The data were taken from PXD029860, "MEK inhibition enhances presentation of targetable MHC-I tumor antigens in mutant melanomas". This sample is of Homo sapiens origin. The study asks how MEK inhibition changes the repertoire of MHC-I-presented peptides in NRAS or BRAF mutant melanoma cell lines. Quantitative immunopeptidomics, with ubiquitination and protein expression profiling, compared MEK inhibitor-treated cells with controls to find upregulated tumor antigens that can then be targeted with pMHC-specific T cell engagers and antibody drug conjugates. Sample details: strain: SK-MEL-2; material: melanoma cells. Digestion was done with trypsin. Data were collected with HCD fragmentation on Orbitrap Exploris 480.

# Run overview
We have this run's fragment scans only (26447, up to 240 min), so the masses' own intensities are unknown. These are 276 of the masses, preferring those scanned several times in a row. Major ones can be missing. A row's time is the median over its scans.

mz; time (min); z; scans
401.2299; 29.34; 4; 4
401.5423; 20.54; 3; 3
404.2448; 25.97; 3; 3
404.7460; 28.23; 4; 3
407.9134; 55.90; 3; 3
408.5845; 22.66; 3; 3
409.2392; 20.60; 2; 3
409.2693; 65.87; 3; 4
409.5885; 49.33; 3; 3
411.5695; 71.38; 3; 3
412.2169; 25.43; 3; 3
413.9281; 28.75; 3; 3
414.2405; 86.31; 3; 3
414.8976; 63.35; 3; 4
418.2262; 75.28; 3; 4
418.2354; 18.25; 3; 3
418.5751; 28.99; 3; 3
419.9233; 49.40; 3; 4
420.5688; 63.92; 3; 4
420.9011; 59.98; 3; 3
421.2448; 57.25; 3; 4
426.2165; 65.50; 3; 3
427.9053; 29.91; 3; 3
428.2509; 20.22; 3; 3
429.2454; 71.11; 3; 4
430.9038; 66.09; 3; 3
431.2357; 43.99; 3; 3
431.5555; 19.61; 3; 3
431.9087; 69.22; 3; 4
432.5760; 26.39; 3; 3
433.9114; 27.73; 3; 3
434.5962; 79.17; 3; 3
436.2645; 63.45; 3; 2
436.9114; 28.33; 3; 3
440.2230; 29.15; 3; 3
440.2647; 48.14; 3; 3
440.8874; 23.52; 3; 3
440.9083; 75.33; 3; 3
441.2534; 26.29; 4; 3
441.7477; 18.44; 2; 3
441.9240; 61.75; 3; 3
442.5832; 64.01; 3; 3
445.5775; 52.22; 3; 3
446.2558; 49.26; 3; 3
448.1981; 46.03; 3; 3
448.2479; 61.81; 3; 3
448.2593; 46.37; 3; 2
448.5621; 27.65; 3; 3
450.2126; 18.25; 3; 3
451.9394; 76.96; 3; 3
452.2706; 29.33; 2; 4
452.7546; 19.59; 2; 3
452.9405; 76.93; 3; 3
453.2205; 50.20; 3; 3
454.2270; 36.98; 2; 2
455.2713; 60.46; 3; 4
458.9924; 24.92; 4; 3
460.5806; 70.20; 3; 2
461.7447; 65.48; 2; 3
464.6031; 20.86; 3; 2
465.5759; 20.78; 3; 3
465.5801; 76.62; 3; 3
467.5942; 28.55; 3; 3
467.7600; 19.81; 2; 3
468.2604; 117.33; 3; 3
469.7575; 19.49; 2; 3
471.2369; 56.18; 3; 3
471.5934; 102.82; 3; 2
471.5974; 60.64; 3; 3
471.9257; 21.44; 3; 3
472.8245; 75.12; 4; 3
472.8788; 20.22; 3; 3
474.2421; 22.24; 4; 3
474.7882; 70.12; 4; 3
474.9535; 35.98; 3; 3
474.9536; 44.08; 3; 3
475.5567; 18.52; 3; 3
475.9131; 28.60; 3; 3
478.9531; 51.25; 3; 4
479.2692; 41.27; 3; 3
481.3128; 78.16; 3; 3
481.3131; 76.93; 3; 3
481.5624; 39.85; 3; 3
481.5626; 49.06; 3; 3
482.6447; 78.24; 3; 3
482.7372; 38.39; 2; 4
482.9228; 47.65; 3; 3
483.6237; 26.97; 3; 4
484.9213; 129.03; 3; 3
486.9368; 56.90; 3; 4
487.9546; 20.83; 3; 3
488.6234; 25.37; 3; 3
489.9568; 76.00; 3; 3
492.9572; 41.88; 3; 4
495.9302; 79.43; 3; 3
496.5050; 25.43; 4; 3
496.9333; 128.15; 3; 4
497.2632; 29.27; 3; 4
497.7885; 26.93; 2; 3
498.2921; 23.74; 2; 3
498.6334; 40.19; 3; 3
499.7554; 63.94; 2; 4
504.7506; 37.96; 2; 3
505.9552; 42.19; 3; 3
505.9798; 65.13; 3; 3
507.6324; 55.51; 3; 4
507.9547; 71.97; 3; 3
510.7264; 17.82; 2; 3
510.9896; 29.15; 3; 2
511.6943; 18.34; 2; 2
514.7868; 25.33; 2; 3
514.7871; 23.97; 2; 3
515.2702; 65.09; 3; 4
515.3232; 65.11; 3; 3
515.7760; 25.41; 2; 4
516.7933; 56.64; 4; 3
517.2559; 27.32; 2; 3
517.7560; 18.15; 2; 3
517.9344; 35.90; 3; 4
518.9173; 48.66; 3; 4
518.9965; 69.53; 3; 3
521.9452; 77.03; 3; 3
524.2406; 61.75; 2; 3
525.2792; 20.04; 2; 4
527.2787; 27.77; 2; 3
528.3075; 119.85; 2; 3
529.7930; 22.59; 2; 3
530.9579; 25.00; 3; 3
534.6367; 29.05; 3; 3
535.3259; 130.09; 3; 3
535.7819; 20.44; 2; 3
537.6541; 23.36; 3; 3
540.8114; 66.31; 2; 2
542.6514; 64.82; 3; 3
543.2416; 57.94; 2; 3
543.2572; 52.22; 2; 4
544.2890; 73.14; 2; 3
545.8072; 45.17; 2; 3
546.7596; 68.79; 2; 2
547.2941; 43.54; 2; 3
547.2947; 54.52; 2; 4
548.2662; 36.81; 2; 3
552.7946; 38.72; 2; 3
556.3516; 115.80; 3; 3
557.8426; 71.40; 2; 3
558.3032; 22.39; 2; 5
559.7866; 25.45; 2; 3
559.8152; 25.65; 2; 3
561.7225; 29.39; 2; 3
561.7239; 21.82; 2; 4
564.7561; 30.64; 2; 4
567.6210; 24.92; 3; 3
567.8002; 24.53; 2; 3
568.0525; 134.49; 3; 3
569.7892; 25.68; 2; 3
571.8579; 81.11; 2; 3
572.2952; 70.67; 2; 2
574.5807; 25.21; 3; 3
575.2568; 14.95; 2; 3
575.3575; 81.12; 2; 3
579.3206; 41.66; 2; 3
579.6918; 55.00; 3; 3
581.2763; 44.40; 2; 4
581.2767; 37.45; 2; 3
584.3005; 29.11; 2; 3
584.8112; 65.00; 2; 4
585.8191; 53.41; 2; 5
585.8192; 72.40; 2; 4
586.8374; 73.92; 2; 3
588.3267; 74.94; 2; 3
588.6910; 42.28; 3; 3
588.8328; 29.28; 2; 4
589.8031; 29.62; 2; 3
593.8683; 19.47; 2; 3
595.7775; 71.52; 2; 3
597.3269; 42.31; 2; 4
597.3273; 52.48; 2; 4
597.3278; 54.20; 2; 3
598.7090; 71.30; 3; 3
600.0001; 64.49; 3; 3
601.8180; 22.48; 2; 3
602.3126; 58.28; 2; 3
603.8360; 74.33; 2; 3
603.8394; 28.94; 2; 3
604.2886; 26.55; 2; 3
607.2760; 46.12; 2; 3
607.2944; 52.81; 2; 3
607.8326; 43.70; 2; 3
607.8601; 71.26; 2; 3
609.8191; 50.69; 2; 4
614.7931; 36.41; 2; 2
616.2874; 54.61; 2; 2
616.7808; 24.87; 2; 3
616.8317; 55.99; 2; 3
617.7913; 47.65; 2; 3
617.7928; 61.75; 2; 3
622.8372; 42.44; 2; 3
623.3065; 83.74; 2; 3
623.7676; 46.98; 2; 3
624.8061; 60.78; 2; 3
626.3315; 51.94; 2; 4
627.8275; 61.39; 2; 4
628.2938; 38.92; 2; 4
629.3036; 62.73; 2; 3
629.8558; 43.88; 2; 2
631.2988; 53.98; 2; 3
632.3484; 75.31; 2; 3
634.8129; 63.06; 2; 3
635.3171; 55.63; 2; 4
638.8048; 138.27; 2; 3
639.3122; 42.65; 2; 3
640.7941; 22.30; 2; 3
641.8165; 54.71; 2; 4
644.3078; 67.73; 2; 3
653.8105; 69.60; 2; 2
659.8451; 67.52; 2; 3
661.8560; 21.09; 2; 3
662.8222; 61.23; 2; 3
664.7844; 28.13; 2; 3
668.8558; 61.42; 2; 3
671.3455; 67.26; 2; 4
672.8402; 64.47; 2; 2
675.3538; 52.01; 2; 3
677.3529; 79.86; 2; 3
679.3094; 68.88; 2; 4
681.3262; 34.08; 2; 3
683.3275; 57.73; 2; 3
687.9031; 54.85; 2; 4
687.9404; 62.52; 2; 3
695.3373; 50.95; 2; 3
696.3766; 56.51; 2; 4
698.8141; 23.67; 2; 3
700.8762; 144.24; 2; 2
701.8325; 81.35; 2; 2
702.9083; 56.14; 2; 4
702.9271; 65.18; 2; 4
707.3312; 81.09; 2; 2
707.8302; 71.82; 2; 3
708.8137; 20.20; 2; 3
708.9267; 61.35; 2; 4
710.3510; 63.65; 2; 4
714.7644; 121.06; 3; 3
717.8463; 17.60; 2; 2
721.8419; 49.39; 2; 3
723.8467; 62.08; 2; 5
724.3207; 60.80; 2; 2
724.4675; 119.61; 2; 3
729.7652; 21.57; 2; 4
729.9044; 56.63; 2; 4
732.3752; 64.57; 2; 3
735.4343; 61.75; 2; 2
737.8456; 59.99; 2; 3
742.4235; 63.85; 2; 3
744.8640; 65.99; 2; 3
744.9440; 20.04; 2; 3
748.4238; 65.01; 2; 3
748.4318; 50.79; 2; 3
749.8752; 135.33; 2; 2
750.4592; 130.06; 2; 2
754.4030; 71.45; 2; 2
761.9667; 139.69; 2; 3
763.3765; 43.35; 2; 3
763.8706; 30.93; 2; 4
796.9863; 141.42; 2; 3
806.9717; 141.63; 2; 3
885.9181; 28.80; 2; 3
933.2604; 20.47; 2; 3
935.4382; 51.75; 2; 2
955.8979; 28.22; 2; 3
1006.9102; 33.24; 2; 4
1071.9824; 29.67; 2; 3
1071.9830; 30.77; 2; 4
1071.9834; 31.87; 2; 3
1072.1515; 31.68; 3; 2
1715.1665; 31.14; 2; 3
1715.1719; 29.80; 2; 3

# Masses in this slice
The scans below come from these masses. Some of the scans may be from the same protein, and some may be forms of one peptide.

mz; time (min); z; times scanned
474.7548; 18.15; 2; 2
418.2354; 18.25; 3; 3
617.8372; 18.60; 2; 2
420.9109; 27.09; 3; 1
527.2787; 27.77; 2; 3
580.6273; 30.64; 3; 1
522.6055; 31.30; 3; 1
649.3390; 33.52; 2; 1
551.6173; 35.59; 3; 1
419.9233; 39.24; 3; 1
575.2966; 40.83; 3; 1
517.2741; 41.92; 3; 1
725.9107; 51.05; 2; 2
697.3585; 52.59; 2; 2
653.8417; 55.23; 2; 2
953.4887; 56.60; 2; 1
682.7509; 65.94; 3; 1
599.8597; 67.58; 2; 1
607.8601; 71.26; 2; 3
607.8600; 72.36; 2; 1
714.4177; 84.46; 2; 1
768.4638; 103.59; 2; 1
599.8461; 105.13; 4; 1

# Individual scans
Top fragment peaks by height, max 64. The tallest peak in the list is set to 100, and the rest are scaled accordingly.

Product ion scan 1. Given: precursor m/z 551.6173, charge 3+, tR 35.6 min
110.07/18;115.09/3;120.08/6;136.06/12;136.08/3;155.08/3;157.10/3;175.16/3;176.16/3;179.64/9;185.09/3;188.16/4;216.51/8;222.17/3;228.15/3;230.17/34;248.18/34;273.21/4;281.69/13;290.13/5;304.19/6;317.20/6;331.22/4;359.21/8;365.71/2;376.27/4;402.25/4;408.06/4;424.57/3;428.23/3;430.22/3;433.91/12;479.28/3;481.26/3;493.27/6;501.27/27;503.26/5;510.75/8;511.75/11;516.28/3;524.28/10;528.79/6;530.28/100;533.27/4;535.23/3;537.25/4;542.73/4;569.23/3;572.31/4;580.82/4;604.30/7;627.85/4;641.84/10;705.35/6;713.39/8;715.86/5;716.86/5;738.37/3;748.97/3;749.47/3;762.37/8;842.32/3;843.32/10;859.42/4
Sequences that fit: {"[TMT6plex]-RM[Oxidation]FGGPGTASRPSS": "highly likely"}
Source protein: Vimentin (VIM, P08670)
Ions assigned: prec-CH4SO^3+ at 530.28, tag ion at 230.17, y8 at 762.37, y6 at 604.30, y7 at 705.35, imm F at 120.08, y3 at 290.13, y5 at 533.27, y9 at 859.42, y9^2+ at 430.22, b2-NH3 at 516.28

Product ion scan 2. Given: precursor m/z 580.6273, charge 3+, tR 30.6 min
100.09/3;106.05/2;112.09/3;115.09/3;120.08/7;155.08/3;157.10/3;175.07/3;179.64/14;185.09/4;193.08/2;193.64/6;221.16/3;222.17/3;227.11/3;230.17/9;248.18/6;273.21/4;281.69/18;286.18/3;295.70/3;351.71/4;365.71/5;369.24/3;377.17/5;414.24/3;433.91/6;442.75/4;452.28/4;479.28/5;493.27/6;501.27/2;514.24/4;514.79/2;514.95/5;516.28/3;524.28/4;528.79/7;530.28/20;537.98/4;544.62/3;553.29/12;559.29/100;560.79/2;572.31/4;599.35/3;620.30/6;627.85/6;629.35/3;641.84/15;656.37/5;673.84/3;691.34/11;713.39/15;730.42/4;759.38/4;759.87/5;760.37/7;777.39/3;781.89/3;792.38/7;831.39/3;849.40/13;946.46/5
Compared with scan 1, the neutral mass is about 87.03 Da heavier. Moved by the same mass: scan 1's y3 to 377.17 (y4 here), y5 to 620.30 (y6 here), y6 to 691.34 (y7 here), y7 to 792.38 (y8 here), y8 to 849.40 (y9 here).
Sequences that fit: {"[TMT6plex]-RM[Oxidation]FGGPGTASRPSSS": "almost certain"}
Source protein: Vimentin (VIM, P08670)
Ions assigned: prec-CH4SO^3+ at 559.29, y9 at 849.40, y7 at 691.34, tag ion at 230.17, imm F at 120.08, y8 at 792.38, b1^2+ at 193.64, y6 at 620.30, y4 at 377.17, y10 at 946.46, b5-CH4SO at 730.42, b2-NH3 at 516.28, y9-H2O at 831.39, b11-NH3^2+ at 673.84, y2-H2O at 175.07, imm R-NH3 at 112.09, b5-NH3 at 777.39, y2 at 193.08, y1 at 106.05, b9^2+ at 560.79

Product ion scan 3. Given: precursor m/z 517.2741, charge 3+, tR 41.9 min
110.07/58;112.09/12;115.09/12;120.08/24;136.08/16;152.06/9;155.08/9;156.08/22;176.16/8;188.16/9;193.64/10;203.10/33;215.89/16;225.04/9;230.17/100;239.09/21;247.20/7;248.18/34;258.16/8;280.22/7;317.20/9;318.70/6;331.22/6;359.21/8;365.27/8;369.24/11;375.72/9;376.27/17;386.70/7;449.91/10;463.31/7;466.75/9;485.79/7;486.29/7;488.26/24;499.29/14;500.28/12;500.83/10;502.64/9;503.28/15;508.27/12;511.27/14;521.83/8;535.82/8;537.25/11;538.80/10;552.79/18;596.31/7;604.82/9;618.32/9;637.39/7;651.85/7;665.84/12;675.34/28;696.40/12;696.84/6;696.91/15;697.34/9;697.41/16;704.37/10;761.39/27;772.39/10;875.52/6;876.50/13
Sequences that fit: {"[TMT6plex]-RMFGGPGTASRPS": "almost certain"}
Source protein: Vimentin (VIM, P08670)
Ions assigned: tag ion at 230.17, y2 at 203.10, y7 at 675.34, b5-NH3 at 761.39, imm F at 120.08, b9^2+ at 552.79, prec-H2O^3+ at 511.27, b11-NH3^2+ at 665.84, imm R-NH3 at 112.09, b8-H2O^2+ at 508.27, b2-NH3 at 500.28, b4-NH3 at 704.37, b1^2+ at 193.64, y8 at 772.39, y6 at 618.32, b7^2+ at 466.75, b10^2+ at 596.31, y8^2+ at 386.70

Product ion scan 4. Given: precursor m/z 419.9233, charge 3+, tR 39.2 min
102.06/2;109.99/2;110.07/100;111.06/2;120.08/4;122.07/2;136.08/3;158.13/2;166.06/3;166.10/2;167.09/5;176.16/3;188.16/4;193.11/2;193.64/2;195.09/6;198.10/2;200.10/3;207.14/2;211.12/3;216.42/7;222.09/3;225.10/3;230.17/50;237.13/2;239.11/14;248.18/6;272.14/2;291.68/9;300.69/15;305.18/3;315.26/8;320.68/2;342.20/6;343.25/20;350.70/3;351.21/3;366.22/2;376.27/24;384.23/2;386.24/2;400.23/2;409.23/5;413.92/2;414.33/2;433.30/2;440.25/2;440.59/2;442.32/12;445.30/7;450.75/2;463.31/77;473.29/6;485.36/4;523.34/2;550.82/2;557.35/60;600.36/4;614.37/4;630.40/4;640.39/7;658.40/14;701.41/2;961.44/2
Sequences that fit: {"[TMT6plex]-LVDTHSK[TMT6plex]": "almost certain"}
Source protein: Vimentin (VIM, P08670)
Ions assigned: imm H at 110.07, y2 at 463.31, b3 at 557.35, tag ion at 230.17, y1 at 376.27, b1 at 343.25, y3^2+ at 300.69, b4 at 658.40, internal TH at 239.11, b2 at 442.32, y3-H2O^2+ at 291.68, a1 at 315.26, b4-H2O at 640.39, y2-H2O at 445.30, y4-H2O^2+ at 342.20, y3 at 600.36, a4 at 630.40, internal TH-CO at 211.12, internal HS at 225.10, y4^2+ at 351.21, prec-H2O^3+ at 413.92, a2 at 414.33, y4 at 701.41

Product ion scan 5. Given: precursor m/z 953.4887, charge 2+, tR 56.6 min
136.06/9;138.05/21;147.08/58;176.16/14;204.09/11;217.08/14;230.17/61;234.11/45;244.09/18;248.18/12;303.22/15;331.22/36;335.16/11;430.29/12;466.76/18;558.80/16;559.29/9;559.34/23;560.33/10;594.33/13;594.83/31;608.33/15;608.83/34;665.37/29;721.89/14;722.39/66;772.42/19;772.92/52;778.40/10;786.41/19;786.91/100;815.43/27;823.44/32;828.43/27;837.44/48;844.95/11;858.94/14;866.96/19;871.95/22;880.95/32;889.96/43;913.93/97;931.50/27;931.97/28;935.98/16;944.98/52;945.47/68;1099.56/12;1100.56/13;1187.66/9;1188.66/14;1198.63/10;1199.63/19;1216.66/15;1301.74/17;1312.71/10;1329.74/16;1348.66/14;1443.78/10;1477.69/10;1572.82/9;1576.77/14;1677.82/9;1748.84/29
Sequences that fit: {"[TMT6plex]-TVETRDGQVINETSQ": "almost certain"}
Source protein: Vimentin (VIM, P08670)
Ions assigned: tag ion at 230.17, y1 at 147.08, prec-NH3^2+ at 944.98, y2 at 234.11, b1 at 331.22, b13-NH3^2+ at 828.43, b6 at 931.50, b12^2+ at 786.41, b8^2+ at 558.80, a1 at 303.22, b9^2+ at 608.33, b11^2+ at 721.89, y2-NH3 at 217.08, b8-NH3 isotope at 1100.56, b8-NH3 at 1099.56, b2 at 430.29, y3 at 335.16, b9-NH3 at 1198.63

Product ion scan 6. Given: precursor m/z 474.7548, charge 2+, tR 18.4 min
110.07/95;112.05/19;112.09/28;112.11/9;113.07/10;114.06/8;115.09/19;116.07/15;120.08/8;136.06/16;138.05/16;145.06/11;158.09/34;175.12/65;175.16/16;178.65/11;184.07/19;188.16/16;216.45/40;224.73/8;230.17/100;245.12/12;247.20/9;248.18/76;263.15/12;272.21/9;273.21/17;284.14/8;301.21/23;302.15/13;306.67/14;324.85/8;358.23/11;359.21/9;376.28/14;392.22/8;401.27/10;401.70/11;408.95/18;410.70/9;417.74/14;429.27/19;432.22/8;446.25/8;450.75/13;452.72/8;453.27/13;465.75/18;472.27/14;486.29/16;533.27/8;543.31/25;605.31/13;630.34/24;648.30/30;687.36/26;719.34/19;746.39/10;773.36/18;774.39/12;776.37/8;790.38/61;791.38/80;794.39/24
Sequences that fit: {"[TMT6plex]-AGAGGSGSR": "highly likely"}
Source protein: Keratin, type I cytoskeletal 18 (KRT18, P05783) (or a close relative)
Ions assigned: tag ion at 230.17, y1 at 175.12, y1-NH3 at 158.09, y8 at 648.30, imm R-NH3 at 112.09, b7 at 687.36, b5 at 543.31, b6 at 630.34, b1 at 301.21, b3 at 429.27, prec-H2O^2+ at 465.75, a1 at 273.21, b4 at 486.29, y3-NH3 at 302.15, b8 at 774.39, y2-NH3 at 245.12, b2 at 358.23, a3 at 401.27, a8 at 746.39

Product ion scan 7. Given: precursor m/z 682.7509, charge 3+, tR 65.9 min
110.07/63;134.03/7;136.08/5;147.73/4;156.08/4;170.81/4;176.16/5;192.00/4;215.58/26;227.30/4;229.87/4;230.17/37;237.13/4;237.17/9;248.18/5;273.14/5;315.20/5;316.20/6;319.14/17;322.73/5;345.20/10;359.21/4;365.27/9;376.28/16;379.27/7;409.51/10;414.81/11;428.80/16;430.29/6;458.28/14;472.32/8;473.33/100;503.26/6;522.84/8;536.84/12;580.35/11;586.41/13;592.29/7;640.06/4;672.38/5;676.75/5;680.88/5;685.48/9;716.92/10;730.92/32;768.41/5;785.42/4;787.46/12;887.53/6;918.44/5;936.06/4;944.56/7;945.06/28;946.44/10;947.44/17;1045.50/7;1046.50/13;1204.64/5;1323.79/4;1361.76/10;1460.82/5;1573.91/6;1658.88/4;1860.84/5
Sequences that fit: {"[TMT6plex]-GK[TMT6plex]LVSESSDVLPK[TMT6plex]": "almost certain"}
Source protein: Keratin, type II cytoskeletal 8 (KRT8, P05787) (or a close relative)
Ions assigned: y2 at 473.33, tag ion at 230.17, b10^2+ at 730.92, b4^2+ at 428.80, y1 at 376.28, y3 at 586.41, b11^2+ at 787.46, b6^2+ at 536.84, b7^2+ at 580.35, b9 at 1361.76, y4 at 685.48, y2^2+ at 237.17, b5^2+ at 472.32, b3^2+ at 379.27, y6 at 887.53, b11 at 1573.91, b10 at 1460.82, b2^2+ at 322.73, prec-H2O^3+ at 676.75, b9-H2O^2+ at 672.38

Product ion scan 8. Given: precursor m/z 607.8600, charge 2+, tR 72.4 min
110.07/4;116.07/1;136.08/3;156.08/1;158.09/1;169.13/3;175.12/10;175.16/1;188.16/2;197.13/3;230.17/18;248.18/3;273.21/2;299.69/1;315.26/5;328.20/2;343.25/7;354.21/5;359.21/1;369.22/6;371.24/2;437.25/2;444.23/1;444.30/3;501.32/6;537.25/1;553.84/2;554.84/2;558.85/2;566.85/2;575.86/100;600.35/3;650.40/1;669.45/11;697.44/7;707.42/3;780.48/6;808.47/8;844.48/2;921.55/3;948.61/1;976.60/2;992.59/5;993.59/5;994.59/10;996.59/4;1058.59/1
Sequences that fit: {"[TMT6plex]-LTGPVM[Oxidation]PVR": "almost certain"}
Source protein: Large ribosomal subunit protein eL13 (RPL13, P26373)
Ions assigned: prec-CH4SO^2+ at 575.86, tag ion at 230.17, a5 at 669.45, y1 at 175.12, y8-CH4SO at 808.47, b5 at 697.44, b1 at 343.25, b3 at 501.32, b6-CH4SO at 780.48, y3-NH3 at 354.21, a1 at 315.26, b2 at 444.30, y7-CH4SO at 707.42, y3 at 371.24, b6 at 844.48, b8-CH4SO at 976.60, y6-CH4SO at 650.40, y1-NH3 at 158.09

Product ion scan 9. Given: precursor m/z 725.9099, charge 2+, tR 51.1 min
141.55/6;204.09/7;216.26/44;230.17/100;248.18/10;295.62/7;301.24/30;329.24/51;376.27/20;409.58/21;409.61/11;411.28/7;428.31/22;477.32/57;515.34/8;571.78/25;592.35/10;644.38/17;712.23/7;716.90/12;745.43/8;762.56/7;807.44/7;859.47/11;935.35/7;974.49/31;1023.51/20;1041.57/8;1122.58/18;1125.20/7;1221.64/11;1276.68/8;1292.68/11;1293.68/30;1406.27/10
Sequences that fit: {"[TMT6plex]-VVSETNDTK[TMT6plex]": "almost certain"}
Source protein: Keratin, type I cytoskeletal 18 (KRT18, P05783) (or a close relative)
Ions assigned: tag ion at 230.17, y2 at 477.32, b1 at 329.24, b7 at 974.49, a1 at 301.24, b2 at 428.31, y1 at 376.27, y7 at 1023.51, y8 at 1122.58, b4 at 644.38, prec-H2O^2+ at 716.90, b6 at 859.47, y3 at 592.35, b3 at 515.34, b5 at 745.43, y5 at 807.44

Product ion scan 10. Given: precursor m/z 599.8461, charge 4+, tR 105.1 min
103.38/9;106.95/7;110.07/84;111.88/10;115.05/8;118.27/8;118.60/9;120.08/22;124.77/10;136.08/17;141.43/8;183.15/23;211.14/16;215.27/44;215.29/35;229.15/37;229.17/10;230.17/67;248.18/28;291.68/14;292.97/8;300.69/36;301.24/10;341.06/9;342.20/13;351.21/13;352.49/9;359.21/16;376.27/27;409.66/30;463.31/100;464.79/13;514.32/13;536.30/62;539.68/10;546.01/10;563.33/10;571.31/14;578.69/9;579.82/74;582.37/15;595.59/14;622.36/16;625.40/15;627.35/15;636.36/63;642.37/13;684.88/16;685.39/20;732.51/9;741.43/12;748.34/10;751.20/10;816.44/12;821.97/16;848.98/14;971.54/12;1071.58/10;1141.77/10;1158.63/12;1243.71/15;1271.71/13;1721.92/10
Compared with scan 4, the neutral mass is about 1138.61 Da heavier. Shared peaks include scan 4's y1, y2, y3^2+ and y4^2+.
Sequences that fit: {"[TMT6plex]-LRETNLDSLPLVDTHSK[TMT6plex]": "almost certain"}
Source protein: Vimentin (VIM, P08670)
Ions assigned: y2 at 463.31, imm H at 110.07, b8^2+ at 579.82, tag ion at 230.17, b9^2+ at 636.36, b7^2+ at 536.30, y3^2+ at 300.69, y1 at 376.27, internal LP-CO at 183.15, b10^2+ isotope at 685.39, b10^2+ at 684.88, internal LP at 211.14, a9 at 1243.71, b9-H2O^2+ at 627.35, y3-H2O^2+ at 291.68, prec-NH3^4+ at 595.59, b9 at 1271.71, y4-H2O^2+ at 342.20, y4^2+ at 351.21, y5 at 816.44, b11^2+ at 741.43, b8 at 1158.63, y8^2+ at 563.33

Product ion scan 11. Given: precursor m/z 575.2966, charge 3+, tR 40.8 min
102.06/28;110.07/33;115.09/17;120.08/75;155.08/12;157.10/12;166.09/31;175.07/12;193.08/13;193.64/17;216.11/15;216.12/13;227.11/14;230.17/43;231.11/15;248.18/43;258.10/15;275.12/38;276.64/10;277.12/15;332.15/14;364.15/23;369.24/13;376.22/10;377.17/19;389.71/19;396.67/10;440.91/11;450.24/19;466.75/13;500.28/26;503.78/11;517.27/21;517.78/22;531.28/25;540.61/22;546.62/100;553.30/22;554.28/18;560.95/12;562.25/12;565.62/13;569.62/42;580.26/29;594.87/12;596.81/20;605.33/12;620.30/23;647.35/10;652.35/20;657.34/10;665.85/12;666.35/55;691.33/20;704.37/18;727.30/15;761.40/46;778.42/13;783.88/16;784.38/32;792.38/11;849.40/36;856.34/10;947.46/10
Compared with scan 2, the neutral mass is about 15.99 Da lighter. The peaks in common include that scan's b1^2+, y2, y4, y6, y7, y8 and y9.
Sequences that fit: {"[TMT6plex]-RMFGGPGTASRPSSS": "almost certain"}
Source protein: Vimentin (VIM, P08670)
Ions assigned: imm F at 120.08, b5-NH3 at 761.40, tag ion at 230.17, prec-NH3^3+ at 569.62, y9 at 849.40, b2-NH3 at 500.28, y6 at 620.30, b8^2+ isotope at 517.78, b8^2+ at 517.27, y7 at 691.33, b5^2+ at 389.71, y4 at 377.17, b4-NH3 at 704.37, b1^2+ at 193.64, y2 at 193.08, b7^2+ at 466.75, b5 at 778.42, b11-NH3^2+ at 665.85, y2-H2O at 175.07, y8 at 792.38, b3-NH3 at 647.35

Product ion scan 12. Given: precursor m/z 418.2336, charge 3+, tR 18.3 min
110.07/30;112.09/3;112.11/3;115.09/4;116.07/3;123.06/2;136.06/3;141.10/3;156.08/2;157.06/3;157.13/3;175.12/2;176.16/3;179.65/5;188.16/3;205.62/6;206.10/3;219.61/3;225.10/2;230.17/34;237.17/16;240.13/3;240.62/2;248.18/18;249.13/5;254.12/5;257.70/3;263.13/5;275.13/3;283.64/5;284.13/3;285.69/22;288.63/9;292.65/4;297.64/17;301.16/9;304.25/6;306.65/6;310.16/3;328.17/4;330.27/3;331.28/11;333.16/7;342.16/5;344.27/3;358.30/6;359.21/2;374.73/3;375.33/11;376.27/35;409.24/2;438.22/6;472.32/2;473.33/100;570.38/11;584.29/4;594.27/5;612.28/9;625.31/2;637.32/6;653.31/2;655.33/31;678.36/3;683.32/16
Sequences that fit: {"GSRHSSAPPK[TMT6plex]": "highly likely"}
Source protein: FACT complex subunit SPT16 (SUPT16H, Q9Y5B9)
Ions assigned: y2 at 473.33, y1 at 376.27, tag ion at 230.17, a7 at 655.33, imm H at 110.07, y3^2+ at 285.69, b6-H2O^2+ at 297.64, y2^2+ at 237.17, b7 at 683.32, y3 at 570.38, b6 at 612.28, b3 at 301.16, b7-H2O^2+ at 333.16, b4 at 438.22, b6^2+ at 306.65, b5-H2O^2+ at 254.12, b6-H2O at 594.27, b5^2+ at 263.13, b7^2+ at 342.16, a6 at 584.29, b4^2+ at 219.61, b3-NH3 at 284.13, imm R-NH3 at 112.09, internal HS at 225.10

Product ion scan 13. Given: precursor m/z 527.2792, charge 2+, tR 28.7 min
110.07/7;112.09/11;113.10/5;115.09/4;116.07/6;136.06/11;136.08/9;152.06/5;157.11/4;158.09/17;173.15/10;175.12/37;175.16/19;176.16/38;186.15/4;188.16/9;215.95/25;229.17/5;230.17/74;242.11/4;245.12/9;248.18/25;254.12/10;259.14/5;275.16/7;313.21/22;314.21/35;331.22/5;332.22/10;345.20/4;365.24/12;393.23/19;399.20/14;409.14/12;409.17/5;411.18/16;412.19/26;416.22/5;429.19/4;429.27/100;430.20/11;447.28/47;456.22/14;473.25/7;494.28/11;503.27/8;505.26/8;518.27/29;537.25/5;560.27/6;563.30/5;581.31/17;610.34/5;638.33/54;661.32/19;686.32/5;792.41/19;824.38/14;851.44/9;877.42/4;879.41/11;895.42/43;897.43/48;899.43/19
Sequences that fit: {"[TMT6plex]-YTSGPGSR": "almost certain"}
Source protein: Keratin, type II cytoskeletal 8 (KRT8, P05787) (or a close relative)
Ions assigned: tag ion at 230.17, b4 at 638.33, y1 at 175.12, prec-H2O^2+ at 518.27, b1 at 393.23, b6 at 792.41, y7 at 661.32, y1-NH3 at 158.09, b3 at 581.31, y4-NH3 at 399.20, y5-NH3 at 456.22, a1 at 365.24, imm R-NH3 at 112.09, b2 at 494.28, y2-NH3 at 245.12, imm Y at 136.08, y5 at 473.25, y6 at 560.27, b3-H2O at 563.30, y4 at 416.22, a4 at 610.34, internal SGP at 242.11, y1-H2O at 157.11

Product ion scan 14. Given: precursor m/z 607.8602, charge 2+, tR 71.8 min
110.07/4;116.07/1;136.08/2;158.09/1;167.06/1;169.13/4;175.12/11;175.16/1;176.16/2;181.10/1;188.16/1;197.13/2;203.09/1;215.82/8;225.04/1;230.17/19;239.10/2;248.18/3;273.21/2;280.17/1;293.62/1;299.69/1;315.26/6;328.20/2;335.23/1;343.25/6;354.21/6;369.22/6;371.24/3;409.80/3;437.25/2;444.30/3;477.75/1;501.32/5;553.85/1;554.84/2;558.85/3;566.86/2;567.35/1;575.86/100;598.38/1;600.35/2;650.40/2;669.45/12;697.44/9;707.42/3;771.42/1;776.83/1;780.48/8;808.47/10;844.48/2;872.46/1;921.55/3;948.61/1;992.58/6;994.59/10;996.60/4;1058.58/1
Same precursor as scan 8. Recurring here: that scan's b1, b2, b3, b5, b6, y1 and y3.
Sequences that fit: {"[TMT6plex]-LTGPVM[Oxidation]PVR": "almost certain"}
Source protein: Large ribosomal subunit protein eL13 (RPL13, P26373)
Ions assigned: prec-CH4SO^2+ at 575.86, tag ion at 230.17, a5 at 669.45, y1 at 175.12, y8-CH4SO at 808.47, b5 at 697.44, b6-CH4SO at 780.48, a1 at 315.26, y3-NH3 at 354.21, b1 at 343.25, b3 at 501.32, y3 at 371.24, y7-CH4SO at 707.42, b2 at 444.30, y6-CH4SO at 650.40, b6 at 844.48, y8 at 872.46, b4 at 598.38, y7 at 771.42, y1-NH3 at 158.09

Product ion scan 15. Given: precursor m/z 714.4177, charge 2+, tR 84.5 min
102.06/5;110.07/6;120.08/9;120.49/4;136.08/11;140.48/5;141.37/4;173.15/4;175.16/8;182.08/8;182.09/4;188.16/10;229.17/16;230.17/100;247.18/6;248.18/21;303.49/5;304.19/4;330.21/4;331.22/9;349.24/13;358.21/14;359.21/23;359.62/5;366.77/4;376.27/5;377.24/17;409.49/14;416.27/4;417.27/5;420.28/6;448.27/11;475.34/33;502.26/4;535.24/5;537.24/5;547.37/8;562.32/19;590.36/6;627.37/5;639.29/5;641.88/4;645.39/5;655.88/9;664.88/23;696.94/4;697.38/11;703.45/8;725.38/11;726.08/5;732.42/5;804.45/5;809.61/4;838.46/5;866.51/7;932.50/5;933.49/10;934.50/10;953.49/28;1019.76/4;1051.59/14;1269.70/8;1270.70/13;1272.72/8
Sequences that fit: {"[TMT6plex]-FANYIDK[TMT6plex]V": "almost certain"}
Source protein: Vimentin (VIM, P08670)
Ions assigned: tag ion at 230.17, y2 at 475.34, b6 at 953.49, b3 at 562.32, b1 at 377.24, y7 at 1051.59, a1 at 349.24, imm Y at 136.08, a4 at 697.38, b4 at 725.38, b2 at 448.27, b7^2+ at 655.88, imm F at 120.08, y4 at 703.45, y5 at 866.51, y3 at 590.36, a2 at 420.28, b5 at 838.46

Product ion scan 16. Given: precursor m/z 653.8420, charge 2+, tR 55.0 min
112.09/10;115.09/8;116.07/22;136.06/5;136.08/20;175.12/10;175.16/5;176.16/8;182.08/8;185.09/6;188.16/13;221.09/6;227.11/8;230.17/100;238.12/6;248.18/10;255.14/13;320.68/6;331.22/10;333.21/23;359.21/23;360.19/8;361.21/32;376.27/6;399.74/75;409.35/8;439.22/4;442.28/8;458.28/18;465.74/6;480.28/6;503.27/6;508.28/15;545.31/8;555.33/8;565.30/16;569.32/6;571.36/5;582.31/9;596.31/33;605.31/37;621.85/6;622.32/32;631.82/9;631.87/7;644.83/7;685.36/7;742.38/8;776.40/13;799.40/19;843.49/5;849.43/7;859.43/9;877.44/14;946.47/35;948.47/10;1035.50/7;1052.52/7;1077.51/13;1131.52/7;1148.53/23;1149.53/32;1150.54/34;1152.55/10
Sequences that fit: {"[TMT6plex]-MFGGPGTASRP": "almost certain"}
Source protein: Vimentin (VIM, P08670)
Ions assigned: tag ion at 230.17, y10 at 946.47, b10^2+ at 596.31, b1 at 361.21, b4 at 622.32, a1 at 333.21, y1 at 116.07, y9 at 799.40, b3 at 565.30, b2 at 508.28, b7 at 877.44, b6 at 776.40, y2-NH3 at 255.14, b8 at 948.47, imm R-NH3 at 112.09, b7-H2O at 859.43, y8 at 742.38, y7 at 685.36, b9 at 1035.50, a2 at 480.28

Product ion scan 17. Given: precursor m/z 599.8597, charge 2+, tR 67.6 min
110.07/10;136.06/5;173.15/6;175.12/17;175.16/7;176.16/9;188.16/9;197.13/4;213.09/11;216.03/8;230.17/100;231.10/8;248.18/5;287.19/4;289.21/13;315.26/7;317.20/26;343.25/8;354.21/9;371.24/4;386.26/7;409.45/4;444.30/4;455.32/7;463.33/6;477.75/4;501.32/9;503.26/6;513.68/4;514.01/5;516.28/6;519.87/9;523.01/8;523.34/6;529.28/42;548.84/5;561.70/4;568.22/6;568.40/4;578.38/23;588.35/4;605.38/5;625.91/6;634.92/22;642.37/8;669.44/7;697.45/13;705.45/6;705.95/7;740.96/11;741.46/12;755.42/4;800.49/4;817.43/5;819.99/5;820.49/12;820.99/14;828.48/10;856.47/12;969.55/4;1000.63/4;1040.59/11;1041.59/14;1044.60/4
Relative to scan 8, this peptide measures about 16.00 Da lighter. Shared peaks include that scan's b1, b2, b3, b5, y1 and y3. Moved by the same mass: that scan's b6 to 828.48.
Sequences that fit: {"[TMT6plex]-LTGPVMPVR": "more likely than not"}
Source protein: Large ribosomal subunit protein eL13 (RPL13, P26373), if the peptide is right
Ions assigned: tag ion at 230.17, y1 at 175.12, b5 at 697.45, y8 at 856.47, b6 at 828.48, y3-NH3 at 354.21, b3 at 501.32, b1 at 343.25, a1 at 315.26, a5 at 669.44, y3 at 371.24, b2 at 444.30, a6 at 800.49, y7 at 755.42

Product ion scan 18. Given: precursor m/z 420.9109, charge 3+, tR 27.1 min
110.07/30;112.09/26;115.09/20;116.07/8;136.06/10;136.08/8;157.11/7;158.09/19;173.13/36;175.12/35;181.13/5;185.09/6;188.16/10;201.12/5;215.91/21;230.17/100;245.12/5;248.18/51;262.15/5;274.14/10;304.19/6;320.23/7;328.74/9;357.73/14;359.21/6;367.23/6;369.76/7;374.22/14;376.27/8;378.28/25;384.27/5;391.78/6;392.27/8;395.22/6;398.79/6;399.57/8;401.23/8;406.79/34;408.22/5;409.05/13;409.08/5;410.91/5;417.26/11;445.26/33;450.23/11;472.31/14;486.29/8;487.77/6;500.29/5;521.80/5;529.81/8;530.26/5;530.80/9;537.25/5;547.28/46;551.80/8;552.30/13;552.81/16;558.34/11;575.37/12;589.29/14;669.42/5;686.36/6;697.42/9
Sequences that fit: {"[TMT6plex]-GSALRPSTSR": "almost certain"}
Source protein: Vimentin (VIM, P08670)
Ions assigned: tag ion at 230.17, y5 at 547.28, y1 at 175.12, b3 at 445.26, imm R-NH3 at 112.09, y1-NH3 at 158.09, b5^2+ at 357.73, b2 at 374.22, a3 at 417.26, b4 at 558.34, y4 at 450.23, y5^2+ at 274.14, b5-NH3 at 697.42, y1-H2O at 157.11, y6-NH3 at 686.36, y9^2+ at 487.77, y5-NH3 at 530.26, y2-NH3 at 245.12, y2 at 262.15, b8^2+ at 500.29

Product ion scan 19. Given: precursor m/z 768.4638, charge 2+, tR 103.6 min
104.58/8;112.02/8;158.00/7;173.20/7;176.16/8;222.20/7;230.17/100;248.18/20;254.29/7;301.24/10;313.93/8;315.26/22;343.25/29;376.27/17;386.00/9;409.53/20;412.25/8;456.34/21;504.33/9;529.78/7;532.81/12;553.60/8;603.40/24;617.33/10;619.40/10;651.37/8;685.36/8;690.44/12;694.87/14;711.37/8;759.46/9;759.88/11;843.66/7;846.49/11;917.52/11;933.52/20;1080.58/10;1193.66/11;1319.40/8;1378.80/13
Sequences that fit: {"[TMT6plex]-LLYAGADVQK[TMT6plex]": "almost certain"}
Source protein: Ankyrin repeat and SOCS box protein 5 (ASB5, Q8WWX0)
Ions assigned: tag ion at 230.17, b1 at 343.25, y3 at 603.40, a1 at 315.26, b2 at 456.34, b7 at 933.52, y1 at 376.27, b4 at 690.44, y6 at 846.49, y9 at 1193.66, y7 at 917.52, b3 at 619.40, y8 at 1080.58, y2 at 504.33, prec-H2O^2+ at 759.46

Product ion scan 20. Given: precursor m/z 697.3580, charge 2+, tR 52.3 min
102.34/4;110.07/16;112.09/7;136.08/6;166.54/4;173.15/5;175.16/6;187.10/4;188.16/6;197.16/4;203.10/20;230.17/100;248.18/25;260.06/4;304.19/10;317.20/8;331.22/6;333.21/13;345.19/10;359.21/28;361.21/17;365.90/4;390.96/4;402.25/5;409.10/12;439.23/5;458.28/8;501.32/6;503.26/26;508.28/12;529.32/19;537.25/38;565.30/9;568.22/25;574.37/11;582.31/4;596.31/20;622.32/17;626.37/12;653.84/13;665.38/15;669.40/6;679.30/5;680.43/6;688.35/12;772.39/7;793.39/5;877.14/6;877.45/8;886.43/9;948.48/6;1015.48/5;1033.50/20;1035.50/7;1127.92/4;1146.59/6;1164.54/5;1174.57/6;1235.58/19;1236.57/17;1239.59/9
Relative to scan 16, the neutral mass is about 87.03 Da heavier. Shared peaks include scan 16's b1, b2, b3, b4, b7, b8, b9 and b10^2+. Moved by the same mass: that scan's y1 to 203.10 (y2 here), y7 to 772.39 (y8 here), y9 to 886.43 (y10 here), y10 to 1033.50 (y11 here).
Sequences that fit: {"[TMT6plex]-MFGGPGTASRPS": "almost certain"}
Source protein: Vimentin (VIM, P08670)
Ions assigned: tag ion at 230.17, y11 at 1033.50, y2 at 203.10, b10^2+ at 596.31, b1 at 361.21, b4 at 622.32, a1 at 333.21, b2 at 508.28, prec-H2O^2+ at 688.35, b3 at 565.30, y10 at 886.43, b7 at 877.45, imm R-NH3 at 112.09, b9 at 1035.50, y8 at 772.39, b8 at 948.48, b10-NH3 at 1174.57, y11-H2O at 1015.48

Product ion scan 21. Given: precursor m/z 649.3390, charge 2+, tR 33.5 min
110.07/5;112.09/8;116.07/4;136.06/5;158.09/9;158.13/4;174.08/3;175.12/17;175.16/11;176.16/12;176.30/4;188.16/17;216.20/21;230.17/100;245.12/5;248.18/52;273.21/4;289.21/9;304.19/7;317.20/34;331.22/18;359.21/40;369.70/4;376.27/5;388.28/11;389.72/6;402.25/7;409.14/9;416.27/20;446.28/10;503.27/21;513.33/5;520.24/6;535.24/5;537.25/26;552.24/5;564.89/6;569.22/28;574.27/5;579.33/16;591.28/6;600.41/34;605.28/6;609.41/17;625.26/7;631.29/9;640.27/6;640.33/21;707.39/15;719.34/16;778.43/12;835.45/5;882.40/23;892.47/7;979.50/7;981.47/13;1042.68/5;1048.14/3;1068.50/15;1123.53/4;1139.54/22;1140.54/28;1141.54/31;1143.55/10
Relative to scan 6, this peptide measures about 349.17 Da heavier. Recurring here: that scan's y1. Shifted by that mass: that scan's b2 to 707.39 (b5 here), b3 to 778.43 (b6 here), b4 to 835.45 (b7 here), b5 to 892.47 (b8 here), b6 to 979.50 (b9 here).
Sequences that fit: {"[TMT6plex]-SVYAGAGGSGSR": "almost certain"}
Source protein: Keratin, type I cytoskeletal 18 (KRT18, P05783) (or a close relative)
Ions assigned: tag ion at 230.17, b1 at 317.20, y10 at 882.40, prec-H2O^2+ at 640.33, b2 at 416.27, y1 at 175.12, b3 at 579.33, y9 at 719.34, b5 at 707.39, y11 at 981.47, b6 at 778.43, a2 at 388.28, y1-NH3 at 158.09, a1 at 289.21, imm R-NH3 at 112.09, b8 at 892.47, b9 at 979.50, y6 at 520.24, y7 at 591.28, y2-NH3 at 245.12, b7 at 835.45

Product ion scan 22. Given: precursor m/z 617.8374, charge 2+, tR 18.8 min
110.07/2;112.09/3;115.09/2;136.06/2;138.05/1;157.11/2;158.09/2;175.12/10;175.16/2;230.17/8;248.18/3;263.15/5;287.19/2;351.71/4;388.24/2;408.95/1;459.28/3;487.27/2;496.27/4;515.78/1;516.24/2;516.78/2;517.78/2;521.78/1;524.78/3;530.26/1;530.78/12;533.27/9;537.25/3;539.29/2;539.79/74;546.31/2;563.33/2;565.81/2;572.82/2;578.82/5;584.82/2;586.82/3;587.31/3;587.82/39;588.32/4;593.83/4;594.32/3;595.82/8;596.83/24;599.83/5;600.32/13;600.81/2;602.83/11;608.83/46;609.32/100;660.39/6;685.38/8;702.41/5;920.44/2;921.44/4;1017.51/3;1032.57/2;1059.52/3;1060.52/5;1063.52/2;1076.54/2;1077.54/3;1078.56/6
Sequences that fit: {"[TMT6plex]-GTASRPSSSR": "almost certain"}
Source protein: Vimentin (VIM, P08670)
Ions assigned: prec-NH3^2+ at 609.32, prec-H2O^2+ at 608.83, b9^2+ at 530.78, y1 at 175.12, y5 at 533.27, tag ion at 230.17, b5-NH3 at 685.38, b5 at 702.41, b5^2+ at 351.71, b3 at 459.28, imm R-NH3 at 112.09, y1-H2O at 157.11, y5-NH3 at 516.24, b4 at 546.31, b8^2+ at 487.27, b2 at 388.24, y1-NH3 at 158.09, b1 at 287.19, b9-H2O^2+ at 521.78

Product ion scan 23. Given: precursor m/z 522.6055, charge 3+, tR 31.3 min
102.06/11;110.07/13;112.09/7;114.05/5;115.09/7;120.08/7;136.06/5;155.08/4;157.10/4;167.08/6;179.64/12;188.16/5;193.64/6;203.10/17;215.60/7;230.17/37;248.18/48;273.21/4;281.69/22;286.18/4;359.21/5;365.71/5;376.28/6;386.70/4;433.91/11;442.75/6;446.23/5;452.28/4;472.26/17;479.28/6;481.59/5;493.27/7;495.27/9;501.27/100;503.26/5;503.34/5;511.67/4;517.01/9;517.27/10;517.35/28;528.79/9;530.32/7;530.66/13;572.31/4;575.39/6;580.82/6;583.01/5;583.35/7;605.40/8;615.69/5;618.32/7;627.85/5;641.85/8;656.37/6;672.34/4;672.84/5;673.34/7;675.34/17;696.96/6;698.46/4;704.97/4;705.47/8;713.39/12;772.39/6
Compared with scan 3, this peptide measures about 15.99 Da heavier. Shared peaks include scan 3's b1^2+, y2, y6, y7, y8 and y8^2+.
Sequences that fit: {"[TMT6plex]-RM[Oxidation]FGGPGTASRPS": "more likely than not"}
Source protein: Vimentin (VIM, P08670), if the peptide is right
Ions assigned: prec-CH4SO^3+ at 501.27, tag ion at 230.17, y2 at 203.10, y7 at 675.34, y5 at 517.27, imm F at 120.08, y6 at 618.32, imm R-NH3 at 112.09, y8 at 772.39, b1^2+ at 193.64, y4 at 446.23, y8^2+ at 386.70

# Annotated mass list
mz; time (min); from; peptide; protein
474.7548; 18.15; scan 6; [TMT6plex]-AGAGGSGSR; KRT18 (or a close relative)
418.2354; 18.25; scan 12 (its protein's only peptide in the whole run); GSRHSSAPPK[TMT6plex]; SUPT16H (rests on one peptide)
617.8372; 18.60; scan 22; [TMT6plex]-GTASRPSSSR; VIM
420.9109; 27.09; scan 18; [TMT6plex]-GSALRPSTSR; VIM
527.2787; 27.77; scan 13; [TMT6plex]-YTSGPGSR; KRT8 (or a close relative)
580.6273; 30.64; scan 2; [TMT6plex]-RM[Oxidation]FGGPGTASRPSSS; VIM
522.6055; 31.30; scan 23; [TMT6plex]-RM[Oxidation]FGGPGTASRPS (uncertain); VIM, if the peptide is right
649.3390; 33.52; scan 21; [TMT6plex]-SVYAGAGGSGSR; KRT18 (or a close relative)
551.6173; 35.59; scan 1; [TMT6plex]-RM[Oxidation]FGGPGTASRPSS; VIM
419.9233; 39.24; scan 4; [TMT6plex]-LVDTHSK[TMT6plex]; VIM
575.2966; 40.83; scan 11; [TMT6plex]-RMFGGPGTASRPSSS; VIM
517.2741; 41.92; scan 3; [TMT6plex]-RMFGGPGTASRPS; VIM
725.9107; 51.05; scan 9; [TMT6plex]-VVSETNDTK[TMT6plex]; KRT18 (or a close relative)
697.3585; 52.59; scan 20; [TMT6plex]-MFGGPGTASRPS; VIM
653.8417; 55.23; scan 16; [TMT6plex]-MFGGPGTASRP; VIM
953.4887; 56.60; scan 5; [TMT6plex]-TVETRDGQVINETSQ; VIM
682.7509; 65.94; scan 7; [TMT6plex]-GK[TMT6plex]LVSESSDVLPK[TMT6plex]; KRT8 (or a close relative)
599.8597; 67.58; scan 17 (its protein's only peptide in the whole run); [TMT6plex]-LTGPVMPVR (uncertain); RPL13, if the peptide is right (rests on one peptide)
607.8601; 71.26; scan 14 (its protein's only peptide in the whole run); [TMT6plex]-LTGPVM[Oxidation]PVR; RPL13 (rests on one peptide)
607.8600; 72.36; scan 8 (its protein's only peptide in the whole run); [TMT6plex]-LTGPVM[Oxidation]PVR; RPL13 (rests on one peptide)
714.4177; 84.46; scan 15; [TMT6plex]-FANYIDK[TMT6plex]V; VIM
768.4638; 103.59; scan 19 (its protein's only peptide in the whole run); [TMT6plex]-LLYAGADVQK[TMT6plex]; ASB5 (rests on one peptide)
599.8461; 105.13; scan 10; [TMT6plex]-LRETNLDSLPLVDTHSK[TMT6plex]; VIM

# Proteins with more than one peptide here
- Scans 1, 2, 3, 4, 5, 10, 11, 15, 16, 18, 20 and 22: 11 peptides of Vimentin (VIM, P08670). These scans cover residues 13-28, 41-50, 114-121, 423-439 and 446-460 of its 466 residues. Scan 23 may belong here too.
- Scans 6, 9 and 21: 3 peptides of Keratin, type I cytoskeletal 18 (KRT18, P05783). These scans cover residues 34-45 and 418-426 of its 430 residues.
- Scans 7 and 13: 2 peptides of Keratin, type II cytoskeletal 8 (KRT8, P05787). These scans cover residues 25-32 and 471-483 of its 483 residues.